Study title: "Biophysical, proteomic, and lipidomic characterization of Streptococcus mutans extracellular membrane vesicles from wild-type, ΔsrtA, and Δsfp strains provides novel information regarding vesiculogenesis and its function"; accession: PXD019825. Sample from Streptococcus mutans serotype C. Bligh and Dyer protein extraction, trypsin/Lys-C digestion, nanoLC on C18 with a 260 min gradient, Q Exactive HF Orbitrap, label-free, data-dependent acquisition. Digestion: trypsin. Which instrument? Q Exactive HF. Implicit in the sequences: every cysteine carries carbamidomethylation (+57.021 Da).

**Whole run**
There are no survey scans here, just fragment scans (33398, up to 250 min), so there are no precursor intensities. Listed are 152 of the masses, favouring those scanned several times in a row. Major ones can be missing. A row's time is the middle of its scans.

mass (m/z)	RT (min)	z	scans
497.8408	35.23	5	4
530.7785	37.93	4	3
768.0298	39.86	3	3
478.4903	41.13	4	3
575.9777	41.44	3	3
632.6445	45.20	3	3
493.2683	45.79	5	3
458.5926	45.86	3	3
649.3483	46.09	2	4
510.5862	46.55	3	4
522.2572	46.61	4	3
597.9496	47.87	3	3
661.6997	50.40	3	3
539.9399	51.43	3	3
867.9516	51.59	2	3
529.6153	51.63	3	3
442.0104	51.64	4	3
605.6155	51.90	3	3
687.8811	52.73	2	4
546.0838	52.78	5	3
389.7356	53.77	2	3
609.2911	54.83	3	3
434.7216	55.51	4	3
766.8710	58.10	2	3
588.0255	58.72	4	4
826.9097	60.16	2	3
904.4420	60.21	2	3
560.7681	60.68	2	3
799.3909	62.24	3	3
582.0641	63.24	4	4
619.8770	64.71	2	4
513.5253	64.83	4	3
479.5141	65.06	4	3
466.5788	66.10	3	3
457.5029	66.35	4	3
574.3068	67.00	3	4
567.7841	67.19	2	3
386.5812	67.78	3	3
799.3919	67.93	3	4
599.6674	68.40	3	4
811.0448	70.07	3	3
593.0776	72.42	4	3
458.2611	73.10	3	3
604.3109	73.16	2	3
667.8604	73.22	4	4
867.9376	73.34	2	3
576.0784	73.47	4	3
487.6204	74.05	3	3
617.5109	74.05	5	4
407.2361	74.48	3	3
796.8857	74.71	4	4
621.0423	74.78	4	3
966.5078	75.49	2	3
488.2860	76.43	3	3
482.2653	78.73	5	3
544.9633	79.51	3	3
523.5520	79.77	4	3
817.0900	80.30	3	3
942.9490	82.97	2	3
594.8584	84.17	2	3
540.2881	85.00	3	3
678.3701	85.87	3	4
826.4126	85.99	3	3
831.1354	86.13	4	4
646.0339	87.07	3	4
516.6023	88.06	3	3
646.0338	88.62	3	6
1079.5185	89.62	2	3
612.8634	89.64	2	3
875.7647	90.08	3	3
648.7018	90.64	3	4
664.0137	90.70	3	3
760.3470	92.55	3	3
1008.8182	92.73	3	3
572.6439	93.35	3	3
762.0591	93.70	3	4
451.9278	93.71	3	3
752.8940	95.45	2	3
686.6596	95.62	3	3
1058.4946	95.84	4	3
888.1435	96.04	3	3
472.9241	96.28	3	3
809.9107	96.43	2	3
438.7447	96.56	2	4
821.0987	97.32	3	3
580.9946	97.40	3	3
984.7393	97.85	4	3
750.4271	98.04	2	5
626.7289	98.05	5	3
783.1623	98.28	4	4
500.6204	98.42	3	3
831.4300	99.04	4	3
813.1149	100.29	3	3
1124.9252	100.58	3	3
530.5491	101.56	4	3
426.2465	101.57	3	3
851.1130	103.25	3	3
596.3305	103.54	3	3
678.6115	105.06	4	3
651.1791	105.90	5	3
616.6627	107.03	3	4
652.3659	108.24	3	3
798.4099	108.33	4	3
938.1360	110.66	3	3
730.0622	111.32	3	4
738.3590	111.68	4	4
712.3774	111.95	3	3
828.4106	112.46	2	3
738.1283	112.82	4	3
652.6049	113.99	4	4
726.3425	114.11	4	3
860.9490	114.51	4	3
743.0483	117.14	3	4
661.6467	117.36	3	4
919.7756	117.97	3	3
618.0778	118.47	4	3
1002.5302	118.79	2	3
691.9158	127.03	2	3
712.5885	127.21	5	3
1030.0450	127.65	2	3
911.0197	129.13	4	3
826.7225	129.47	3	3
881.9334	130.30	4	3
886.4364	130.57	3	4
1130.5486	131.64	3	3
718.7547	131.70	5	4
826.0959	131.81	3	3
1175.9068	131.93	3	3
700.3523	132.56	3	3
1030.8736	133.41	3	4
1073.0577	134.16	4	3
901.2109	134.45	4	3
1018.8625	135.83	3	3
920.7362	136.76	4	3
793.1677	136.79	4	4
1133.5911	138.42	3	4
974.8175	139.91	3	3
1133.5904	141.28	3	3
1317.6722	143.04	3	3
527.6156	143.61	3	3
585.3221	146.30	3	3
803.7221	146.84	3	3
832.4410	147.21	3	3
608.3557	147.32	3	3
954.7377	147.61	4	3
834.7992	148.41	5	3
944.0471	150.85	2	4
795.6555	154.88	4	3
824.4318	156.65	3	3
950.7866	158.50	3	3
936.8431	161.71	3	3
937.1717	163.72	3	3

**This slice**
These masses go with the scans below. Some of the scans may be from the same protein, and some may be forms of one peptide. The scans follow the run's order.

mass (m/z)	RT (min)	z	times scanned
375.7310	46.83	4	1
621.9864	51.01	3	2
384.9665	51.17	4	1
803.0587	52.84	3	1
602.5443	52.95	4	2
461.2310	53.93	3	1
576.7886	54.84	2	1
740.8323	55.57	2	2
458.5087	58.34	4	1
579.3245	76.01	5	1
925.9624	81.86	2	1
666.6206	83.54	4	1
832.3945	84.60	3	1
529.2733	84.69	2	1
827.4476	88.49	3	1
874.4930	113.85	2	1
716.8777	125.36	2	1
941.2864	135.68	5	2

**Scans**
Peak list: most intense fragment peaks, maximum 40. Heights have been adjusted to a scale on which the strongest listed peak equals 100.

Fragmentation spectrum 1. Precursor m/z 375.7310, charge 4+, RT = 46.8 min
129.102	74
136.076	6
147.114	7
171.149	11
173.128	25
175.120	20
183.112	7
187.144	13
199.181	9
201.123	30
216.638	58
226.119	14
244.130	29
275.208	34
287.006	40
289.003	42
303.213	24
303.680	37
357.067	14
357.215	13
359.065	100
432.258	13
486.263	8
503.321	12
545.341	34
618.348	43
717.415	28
Call: unknown

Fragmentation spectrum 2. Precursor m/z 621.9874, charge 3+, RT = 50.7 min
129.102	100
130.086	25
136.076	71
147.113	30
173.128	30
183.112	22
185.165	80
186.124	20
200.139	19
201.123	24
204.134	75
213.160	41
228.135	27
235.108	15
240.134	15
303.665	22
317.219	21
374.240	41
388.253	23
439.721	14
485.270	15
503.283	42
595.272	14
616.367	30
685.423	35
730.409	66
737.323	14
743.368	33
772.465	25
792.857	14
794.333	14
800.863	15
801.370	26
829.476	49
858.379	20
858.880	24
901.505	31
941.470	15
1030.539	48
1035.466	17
Call: VTQKNGNYEVNIEGLGK selected as M+1 [0.90]
Source protein: DUF2207 domain-containing protein (IGS65_006605, A0AAX1K1E8)
Peaks accounted for: 129.102: y1-H2O, 204.134: y2, 136.076: Y immonium, 730.409: y7, 829.476: y8, 503.283: y5, 374.240: y4, 147.113: y1, 173.128: a2, 616.367: y6, 228.135: internal NI, 130.086: y1-NH3, 201.123: b2, 183.112: b2-H2O, 317.219: y3, 186.124: y2-H2O, 200.139: internal NI-CO, 485.270: y5-H2O
Apparently also in the isolation window: VLEESPSIAIGK/2 at m/z 621.85, with 213.160: b2, 388.253: y4, 685.423: y7, 901.505: y9, 1030.539: y10

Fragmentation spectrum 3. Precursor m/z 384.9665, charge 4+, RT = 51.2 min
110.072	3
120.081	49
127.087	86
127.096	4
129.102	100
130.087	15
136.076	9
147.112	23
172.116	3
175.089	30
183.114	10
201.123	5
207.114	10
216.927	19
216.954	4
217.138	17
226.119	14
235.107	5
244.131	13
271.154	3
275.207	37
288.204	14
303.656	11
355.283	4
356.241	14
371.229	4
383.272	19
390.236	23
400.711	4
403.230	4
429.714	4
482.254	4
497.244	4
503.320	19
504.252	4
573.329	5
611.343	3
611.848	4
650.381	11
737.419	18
Call: AMIKEVQSFIDKK [0.99]
Source protein: Siderophore ABC transporter substrate-binding protein (IGS65_003235, A0AAX1K482)
Peaks accounted for: 129.102: y1-H2O, 120.081: F immonium, 275.207: y2, 175.089: a2, 390.236: y3, 147.112: y1, 503.320: y4, 737.419: y6, 130.087: y1-NH3, 650.381: y5, 371.229: internal IKE, 611.848: y10++ isotope, 611.343: y10++

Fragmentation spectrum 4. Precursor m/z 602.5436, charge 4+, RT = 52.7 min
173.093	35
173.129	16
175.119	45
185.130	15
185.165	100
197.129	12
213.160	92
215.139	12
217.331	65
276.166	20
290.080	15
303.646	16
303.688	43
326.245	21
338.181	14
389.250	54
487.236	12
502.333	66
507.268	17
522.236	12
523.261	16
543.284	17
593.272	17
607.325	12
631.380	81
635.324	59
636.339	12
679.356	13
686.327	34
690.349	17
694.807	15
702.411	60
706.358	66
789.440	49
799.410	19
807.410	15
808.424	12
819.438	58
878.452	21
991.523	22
Call: SLHNAYLKN[+0.9840]GECETSAELLTR [0.90]
Source protein: VIT family protein (IGS65_004820, A0AAX1K532)
Peaks accounted for: 631.380: y5, 502.333: y4, 702.411: y6, 389.250: y3, 789.440: y7, 175.119: y1, 686.327: b6, 276.166: y2, 799.410: b7, 173.129: a2, 523.261: b5, 694.807: b12++, 338.181: b3

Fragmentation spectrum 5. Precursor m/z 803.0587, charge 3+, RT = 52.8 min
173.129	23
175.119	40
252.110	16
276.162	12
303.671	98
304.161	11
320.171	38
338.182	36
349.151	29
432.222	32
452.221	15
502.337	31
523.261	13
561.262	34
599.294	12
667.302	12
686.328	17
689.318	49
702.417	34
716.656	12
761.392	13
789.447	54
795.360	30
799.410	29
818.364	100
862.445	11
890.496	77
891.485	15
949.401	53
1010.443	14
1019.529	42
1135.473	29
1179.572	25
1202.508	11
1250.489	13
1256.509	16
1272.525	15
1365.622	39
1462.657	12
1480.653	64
The same neutral mass as scan 4, in a different charge state and at about the same time. Shared peaks include scan 4's b5, b6, b7, y1, y2, y4, y6 and y7.
Call: SLHNAYLKN[+0.9840]GECETSAELLTR [0.85]; anything else [0.15]
Source protein: VIT family protein (IGS65_004820, A0AAX1K532)
Peaks accounted for: 890.496: y8, 1480.653: y13, 789.447: y7, 1019.529: y9, 175.119: y1, 1365.622: y12, 320.171: b3-H2O, 338.182: b3, 702.417: y6, 502.337: y4, 349.151: internal NAY, 799.410: b7, 1179.572: y10, 173.129: a2, 686.328: b6, 252.110: internal HN, 452.221: b4, 523.261: b5, 276.162: y2, 1462.657: y13-H2O

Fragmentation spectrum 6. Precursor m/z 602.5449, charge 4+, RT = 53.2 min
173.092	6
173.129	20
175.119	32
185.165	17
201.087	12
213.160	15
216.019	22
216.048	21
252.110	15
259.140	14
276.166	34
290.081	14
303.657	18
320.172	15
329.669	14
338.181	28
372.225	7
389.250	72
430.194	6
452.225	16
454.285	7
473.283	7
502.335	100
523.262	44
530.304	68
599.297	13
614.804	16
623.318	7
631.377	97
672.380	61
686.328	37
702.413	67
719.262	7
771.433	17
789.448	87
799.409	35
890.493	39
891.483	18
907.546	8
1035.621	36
The same neutral mass as scan 5, in a different charge state and at about the same time. Recurring here: scan 5's b6, b7, y1, y2, y4, y6, y7 and y8.
Call: SLHNAYLKN[+0.9840]GECETSAELLTR [0.90]
Source protein: VIT family protein (IGS65_004820, A0AAX1K532)
Peaks accounted for: 502.335: y4, 631.377: y5, 789.448: y7, 389.250: y3, 702.413: y6, 523.262: b5, 890.493: y8, 686.328: b6, 799.409: b7, 276.166: y2, 175.119: y1, 338.181: b3, 173.129: a2, 771.433: y7-H2O, 452.225: b4, 614.804: b11++, 320.172: b3-H2O, 252.110: internal HN, 259.140: y2-NH3, 290.081: internal EC, 201.087: internal AE, 372.225: y3-NH3, 430.194: internal KN[+0.9840]GE, 173.092: internal AE-CO

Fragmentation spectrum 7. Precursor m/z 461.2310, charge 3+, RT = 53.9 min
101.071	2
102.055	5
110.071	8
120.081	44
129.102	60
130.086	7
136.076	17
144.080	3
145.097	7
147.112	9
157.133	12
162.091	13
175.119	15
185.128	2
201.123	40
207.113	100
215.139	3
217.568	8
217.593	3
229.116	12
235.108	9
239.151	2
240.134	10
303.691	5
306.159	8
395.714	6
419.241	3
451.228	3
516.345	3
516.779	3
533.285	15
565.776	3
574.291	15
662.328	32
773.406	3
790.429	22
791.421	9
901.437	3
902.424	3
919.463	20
Call: SFDLEKENLMR [0.99]
Source protein: Peptidase (SMU_2154c, Q8DRR5)
Peaks accounted for: 207.113: a2, 120.081: F immonium, 201.123: internal DL-CO, 662.328: y5, 790.429: y6, 919.463: y7, 533.285: y4, 574.291: y9++, 175.119: y1, 229.116: internal DL, 235.108: b2, 306.159: y2, 395.714: y6++, 102.055: E immonium, 451.228: y7-H2O++, 773.406: y6-NH3, 516.779: y8++, 419.241: y3, 565.776: y9-NH3++

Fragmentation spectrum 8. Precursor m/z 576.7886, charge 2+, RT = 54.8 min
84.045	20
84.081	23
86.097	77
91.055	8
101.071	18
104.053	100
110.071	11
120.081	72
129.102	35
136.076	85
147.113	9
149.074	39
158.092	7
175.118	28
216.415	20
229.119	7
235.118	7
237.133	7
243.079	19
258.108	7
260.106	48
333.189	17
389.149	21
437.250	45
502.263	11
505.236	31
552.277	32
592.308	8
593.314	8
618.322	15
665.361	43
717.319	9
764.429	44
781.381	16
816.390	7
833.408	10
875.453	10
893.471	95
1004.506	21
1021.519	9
Call: MQEVIDYVR [0.99]
Source protein: Thiamine pyrophosphate-dependent dehydrogenase E1 component subunit alpha (IGS65_008290, A0AAX1K1M4)
Peaks accounted for: 104.053: M immonium, 893.471: y7, 136.076: Y immonium, 86.097: L/I immonium, 260.106: b2, 437.250: y3, 764.429: y6, 665.361: y5, 552.277: y4, 175.118: y1, 1004.506: y8-NH3, 389.149: b3, 84.045: E-H2O immonium, 243.079: b2-NH3, 101.071: Q immonium, 502.263: y8-H2O++, 875.453: y7-H2O, 158.092: y1-NH3, 258.108: internal QE, 229.119: internal EV
Apparently also in the isolation window: QLPHEEVIYIGDSAR/3 at m/z 576.30, with 333.189: y3, 505.236: y5, 618.322: y6, 781.381: y7

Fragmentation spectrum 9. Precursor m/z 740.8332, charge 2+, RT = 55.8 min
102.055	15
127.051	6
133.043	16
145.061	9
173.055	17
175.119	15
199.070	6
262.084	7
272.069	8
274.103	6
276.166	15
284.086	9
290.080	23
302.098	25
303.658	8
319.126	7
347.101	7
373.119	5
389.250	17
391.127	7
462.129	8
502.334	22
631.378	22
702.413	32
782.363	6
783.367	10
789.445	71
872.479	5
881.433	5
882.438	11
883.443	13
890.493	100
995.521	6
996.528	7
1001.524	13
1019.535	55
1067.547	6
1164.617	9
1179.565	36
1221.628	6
Relative to scan 4, the neutral mass is about 926.49 Da lighter. The peaks in common include that scan's y1, y2, y3, y4, y5, y6 and y7.
Call: N[+0.9840]GECETSAELLTR [0.98]
Source protein: VIT family protein (IGS65_004820, A0AAX1K532)
Peaks accounted for: 890.493: y8, 789.445: y7, 1019.535: y9, 1179.565: y10, 702.413: y6, 302.098: b3, 290.080: internal EC, 502.334: y4, 631.378: y5, 389.250: y3, 173.055: b2, 133.043: C(cam) immonium, 102.055: E immonium, 276.166: y2, 175.119: y1, 1001.524: y9-H2O, 145.061: a2, 284.086: b3-H2O, 462.129: b4, 272.069: internal EC-H2O, 391.127: internal CET, 262.084: internal EC-CO, 347.101: internal GEC, 274.103: a3, 373.119: internal CET-H2O, 872.479: y8-H2O

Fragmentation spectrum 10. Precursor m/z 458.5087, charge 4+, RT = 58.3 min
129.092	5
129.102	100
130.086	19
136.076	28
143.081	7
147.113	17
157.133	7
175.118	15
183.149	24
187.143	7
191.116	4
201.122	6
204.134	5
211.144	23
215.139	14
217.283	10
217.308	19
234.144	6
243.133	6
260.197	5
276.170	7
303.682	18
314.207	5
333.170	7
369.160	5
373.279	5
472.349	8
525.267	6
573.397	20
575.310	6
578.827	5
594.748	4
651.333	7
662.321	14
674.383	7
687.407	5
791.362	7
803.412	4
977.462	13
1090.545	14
Call: AALFKPLISVEHYQSK [0.99]
Source protein: Peptidase (SMU_2154c, Q8DRR5)
Peaks accounted for: 129.102: y1-H2O, 136.076: Y immonium, 130.086: y1-NH3, 147.113: y1, 1090.545: y9, 662.321: y5, 977.462: y8, 791.362: y6, 143.081: b2, 234.144: y2, 525.267: y4, 314.207: internal LIS

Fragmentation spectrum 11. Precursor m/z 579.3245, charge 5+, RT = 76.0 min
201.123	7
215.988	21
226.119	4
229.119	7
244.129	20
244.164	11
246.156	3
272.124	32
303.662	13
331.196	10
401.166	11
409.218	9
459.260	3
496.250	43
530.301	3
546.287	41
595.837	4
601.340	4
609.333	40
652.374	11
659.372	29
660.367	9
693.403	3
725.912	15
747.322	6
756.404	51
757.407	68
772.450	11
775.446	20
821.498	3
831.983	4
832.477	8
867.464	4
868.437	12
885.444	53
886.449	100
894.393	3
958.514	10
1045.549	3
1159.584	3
Call: TKVNHLKNPSALFVIANSGELLSQSPK [0.99]
Source protein: Siderophore ABC transporter substrate-binding protein (IGS65_003235, A0AAX1K482)
Peaks accounted for: 546.287: y5, 659.372: y6, 775.446: b14++, 725.912: b13++, 772.450: y7, 652.374: b12++, 244.164: y2, 331.196: y3, 958.514: y9, 832.477: b15++ isotope, 595.837: b11++, 831.983: b15++, 693.403: b6, 459.260: y4, 1045.549: y10, 1159.584: y11, 821.498: b7
Apparently also in the isolation window: DGVEFLSYAR/2 at m/z 578.79, with 246.156: y2, 272.124: b3, 401.166: b4, 409.218: y3, 496.250: y4, 609.333: y5, 756.404: y6, 885.444: y7

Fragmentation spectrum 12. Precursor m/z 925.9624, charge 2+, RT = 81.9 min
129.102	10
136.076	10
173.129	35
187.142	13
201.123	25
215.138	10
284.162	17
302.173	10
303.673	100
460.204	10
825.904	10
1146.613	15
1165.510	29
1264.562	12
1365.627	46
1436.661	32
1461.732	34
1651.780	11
Call: KMLINNM[+15.9949]QLFEDNPK [0.40]; KM[+15.9949]LINNMQLFEDNPK [0.15]; anything else [0.45]
These differ only in where the modification sits.
Source protein: Peptidase (SMU_2154c, Q8DRR5), if the peptide is right
Peaks accounted for, assuming the first: 1365.627: y11, 129.102: y1-H2O

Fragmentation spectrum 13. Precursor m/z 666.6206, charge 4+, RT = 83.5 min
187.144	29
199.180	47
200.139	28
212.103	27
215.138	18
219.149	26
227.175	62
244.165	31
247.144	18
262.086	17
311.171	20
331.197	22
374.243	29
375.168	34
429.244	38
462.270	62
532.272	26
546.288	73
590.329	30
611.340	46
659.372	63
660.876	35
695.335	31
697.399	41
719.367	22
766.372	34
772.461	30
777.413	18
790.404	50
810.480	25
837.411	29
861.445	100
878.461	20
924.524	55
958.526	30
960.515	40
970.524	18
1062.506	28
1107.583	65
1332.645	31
Compared with scan 11, the neutral mass is about 229.13 Da lighter. Shared peaks include that scan's y2, y3, y5, y6, y7 and y9. Moved by the same mass, divided by the ion's charge: scan 11's b13++ to 611.340 (b11++ here), b14++ to 660.876 (b12++ here).
Call: VNHLKNPSALFVIANSGELLSQSPK [0.90]
Source protein: Siderophore ABC transporter substrate-binding protein (IGS65_003235, A0AAX1K482)
Peaks accounted for: 546.288: y5, 659.372: y6, 611.340: b11++, 660.876: b12++, 244.165: y2, 772.461: y7, 958.526: y9, 331.197: y3, 970.524: y19-H2O++
Apparently also in the isolation window: IGYNLELSGDVAAYGQAEK/3 at m/z 666.67, with 532.272: y5, 695.335: y6, 766.372: y7, 837.411: y8, 1062.506: b10

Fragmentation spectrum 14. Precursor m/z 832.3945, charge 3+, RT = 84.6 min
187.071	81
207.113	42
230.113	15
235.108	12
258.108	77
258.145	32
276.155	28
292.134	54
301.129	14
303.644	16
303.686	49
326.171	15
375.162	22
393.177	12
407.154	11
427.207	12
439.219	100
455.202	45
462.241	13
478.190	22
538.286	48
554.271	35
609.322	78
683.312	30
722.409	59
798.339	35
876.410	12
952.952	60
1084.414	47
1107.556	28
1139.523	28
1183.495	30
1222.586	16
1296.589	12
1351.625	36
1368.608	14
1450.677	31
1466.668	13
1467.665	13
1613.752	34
Call: ADAYGIPGHYVEDGNDVIAVYEK [0.99]
Source protein: Thiamine pyrophosphate-dependent dehydrogenase E1 component subunit alpha (IGS65_008290, A0AAX1K1M4)
Peaks accounted for: 439.219: y3, 187.071: b2, 609.322: y5, 258.108: b3, 952.952: y17++, 722.409: y6, 538.286: y4, 455.202: internal PGHY, 207.113: internal AY-CO, 1351.625: y12, 554.271: internal PGHYV, 1613.752: y14, 258.145: y2-H2O, 683.312: internal PGHYVE, 1107.556: y10, 276.155: y2, 478.190: b5, 1222.586: y11, 230.113: a3, 301.129: internal HY, 235.108: internal AY, 407.154: internal DAYG

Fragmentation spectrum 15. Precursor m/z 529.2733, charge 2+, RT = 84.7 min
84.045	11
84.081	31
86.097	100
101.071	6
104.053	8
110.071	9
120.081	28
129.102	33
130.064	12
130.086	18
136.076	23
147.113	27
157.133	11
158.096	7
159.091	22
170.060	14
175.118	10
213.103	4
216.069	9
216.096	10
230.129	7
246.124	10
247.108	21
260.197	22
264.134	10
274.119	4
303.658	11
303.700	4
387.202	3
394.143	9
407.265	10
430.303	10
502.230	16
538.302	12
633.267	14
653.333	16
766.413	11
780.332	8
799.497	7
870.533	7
Call: QYLDMFLK [0.99]
Source protein: Thiamine pyrophosphate-dependent dehydrogenase E1 component subunit alpha (IGS65_008290, A0AAX1K1M4)
Peaks accounted for: 86.097: L/I immonium, 129.102: y1-H2O, 84.081: K-NH3 immonium, 120.081: F immonium, 147.113: y1, 136.076: Y immonium, 260.197: y2, 130.086: y1-NH3, 653.333: y5, 502.230: b4-H2O, 633.267: b5-H2O, 538.302: y4, 84.045: Q-NH3 immonium, 766.413: y6, 407.265: y3, 264.134: a2, 394.143: internal DMF, 104.053: M immonium, 780.332: b6-H2O, 101.071: a1, 274.119: b2-H2O, 387.202: b3-H2O

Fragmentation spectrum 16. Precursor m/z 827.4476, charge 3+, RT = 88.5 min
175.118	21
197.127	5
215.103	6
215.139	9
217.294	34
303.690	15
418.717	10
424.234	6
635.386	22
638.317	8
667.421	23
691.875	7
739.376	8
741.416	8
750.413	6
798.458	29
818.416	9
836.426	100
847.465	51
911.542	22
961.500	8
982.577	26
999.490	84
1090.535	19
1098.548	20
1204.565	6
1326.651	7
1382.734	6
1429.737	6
Call: RVLVAQMLATANNVYPTSQTFR [0.90]
Source protein: Peptidase (SMU_2154c, Q8DRR5)
Peaks accounted for: 836.426: y7, 999.490: y8, 798.458: b7, 982.577: b9, 667.421: b6, 911.542: b8, 175.118: y1, 1098.548: y9, 418.717: y7++, 818.416: y7-H2O, 739.376: y6, 741.416: b14++, 638.317: y5, 1326.651: y11, 691.875: b13++, 1382.734: b13

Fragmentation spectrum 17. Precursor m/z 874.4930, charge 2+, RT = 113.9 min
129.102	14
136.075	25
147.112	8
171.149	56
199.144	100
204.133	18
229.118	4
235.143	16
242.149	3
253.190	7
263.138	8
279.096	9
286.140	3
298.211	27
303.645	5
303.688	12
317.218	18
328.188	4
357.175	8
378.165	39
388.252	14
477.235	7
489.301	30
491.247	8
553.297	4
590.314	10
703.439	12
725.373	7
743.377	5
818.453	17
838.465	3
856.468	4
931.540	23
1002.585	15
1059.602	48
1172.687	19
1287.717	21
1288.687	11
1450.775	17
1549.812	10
Call: VVVYDLGALDTITALGK [0.99]
Source protein: Siderophore ABC transporter substrate-binding protein (IGS65_003235, A0AAX1K482)
Peaks accounted for: 199.144: b2, 171.149: a2, 1059.602: y11, 378.165: internal VYD, 489.301: y5, 298.211: b3, 136.075: Y immonium, 931.540: y9, 1287.717: y13, 1172.687: y12, 317.218: y3, 204.133: y2, 818.453: y8, 1450.775: y14, 235.143: internal VY-CO, 1002.585: y10, 129.102: y1-H2O, 388.252: y4, 703.439: y7, 279.096: internal YD, 147.112: y1, 491.247: internal VYDL, 357.175: internal DLGA, 263.138: internal VY, 477.235: internal VVYD, 229.118: internal DL, 242.149: internal LGA, 286.140: internal DLG

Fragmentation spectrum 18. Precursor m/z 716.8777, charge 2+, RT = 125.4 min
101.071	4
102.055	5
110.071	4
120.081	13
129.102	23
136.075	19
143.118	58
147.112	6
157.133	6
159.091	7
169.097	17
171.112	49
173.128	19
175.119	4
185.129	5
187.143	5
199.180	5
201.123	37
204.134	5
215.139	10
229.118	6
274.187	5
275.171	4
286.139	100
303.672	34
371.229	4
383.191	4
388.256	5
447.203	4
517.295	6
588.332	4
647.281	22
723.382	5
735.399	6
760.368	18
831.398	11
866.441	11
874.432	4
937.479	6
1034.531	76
Call: GIDIPAMFAELAGK [0.99]
Source protein: Thiamine pyrophosphate-dependent dehydrogenase E1 component subunit alpha (IGS65_008290, A0AAX1K1M4)
Peaks accounted for: 286.139: b3, 1034.531: y10, 143.118: a2, 171.112: b2, 201.123: internal ID-CO, 129.102: y1-H2O, 647.281: internal PAMFAE, 169.097: internal PA, 120.081: F immonium, 866.441: y8, 517.295: y5, 735.399: y7, 229.118: internal ID, 937.479: y9, 147.112: y1, 157.133: internal LA-CO, 204.134: y2, 102.055: E immonium, 185.129: internal LA, 388.256: y4, 371.229: y4-NH3, 275.171: y3, 447.203: internal PAMF, 588.332: y6

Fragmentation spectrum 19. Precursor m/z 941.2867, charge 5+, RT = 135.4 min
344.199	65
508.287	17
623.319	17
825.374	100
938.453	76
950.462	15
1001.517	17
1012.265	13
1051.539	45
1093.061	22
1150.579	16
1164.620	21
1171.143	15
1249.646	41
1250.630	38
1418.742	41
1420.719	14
Call: no confident match

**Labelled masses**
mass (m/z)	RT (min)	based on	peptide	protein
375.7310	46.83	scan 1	no label	-
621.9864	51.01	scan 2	VTQKNGNYEVNIEGLGK selected as M+1	DUF2207 domain-containing protein (A0AAX1K1E8)
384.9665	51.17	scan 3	AMIKEVQSFIDKK	Siderophore ABC transporter substrate-binding protein (A0AAX1K482)
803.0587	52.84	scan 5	SLHNAYLKN[+0.9840]GECETSAELLTR	VIT family protein (A0AAX1K532)
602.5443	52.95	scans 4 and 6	SLHNAYLKN[+0.9840]GECETSAELLTR	VIT family protein (A0AAX1K532)
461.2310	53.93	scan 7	SFDLEKENLMR	Peptidase (Q8DRR5)
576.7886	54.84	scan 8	MQEVIDYVR	Thiamine pyrophosphate-dependent dehydrogenase E1 component subunit alpha (A0AAX1K1M4)
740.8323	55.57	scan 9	N[+0.9840]GECETSAELLTR	VIT family protein (A0AAX1K532)
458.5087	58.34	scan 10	AALFKPLISVEHYQSK	Peptidase (Q8DRR5)
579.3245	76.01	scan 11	TKVNHLKNPSALFVIANSGELLSQSPK	Siderophore ABC transporter substrate-binding protein (A0AAX1K482)
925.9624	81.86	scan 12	KMLINNM[+15.9949]QLFEDNPK (only a guess)	Peptidase (Q8DRR5), if the peptide is right
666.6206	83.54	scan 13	VNHLKNPSALFVIANSGELLSQSPK	Siderophore ABC transporter substrate-binding protein (A0AAX1K482)
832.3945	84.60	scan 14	ADAYGIPGHYVEDGNDVIAVYEK	Thiamine pyrophosphate-dependent dehydrogenase E1 component subunit alpha (A0AAX1K1M4)
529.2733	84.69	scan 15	QYLDMFLK	Thiamine pyrophosphate-dependent dehydrogenase E1 component subunit alpha (A0AAX1K1M4)
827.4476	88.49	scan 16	RVLVAQMLATANNVYPTSQTFR	Peptidase (Q8DRR5)
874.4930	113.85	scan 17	VVVYDLGALDTITALGK	Siderophore ABC transporter substrate-binding protein (A0AAX1K482)
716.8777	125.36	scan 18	GIDIPAMFAELAGK	Thiamine pyrophosphate-dependent dehydrogenase E1 component subunit alpha (A0AAX1K1M4)
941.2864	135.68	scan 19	no label	-

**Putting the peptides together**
- Scans 3, 11, 13 and 17: 4 peptides of Siderophore ABC transporter substrate-binding protein (IGS65_003235, A0AAX1K482). These scans cover residues 64-80, 204-230 and 326-338 of its 338 residues.
- Scans 4, 5, 6 and 9: 2 peptides of VIT family protein (IGS65_004820, A0AAX1K532). These scans cover residues 109-129 of its 239 residues.
- Scans 7, 10 and 16: 3 peptides of Peptidase (SMU_2154c, Q8DRR5). These scans cover residues 38-59 and 111-137 of its 415 residues. Scan 12 may belong here too.
- Scans 8, 14, 15 and 18: 4 peptides of Thiamine pyrophosphate-dependent dehydrogenase E1 component subunit alpha (IGS65_008290, A0AAX1K1M4). These scans cover residues 17-24, 85-98 and 205-236 of its 331 residues.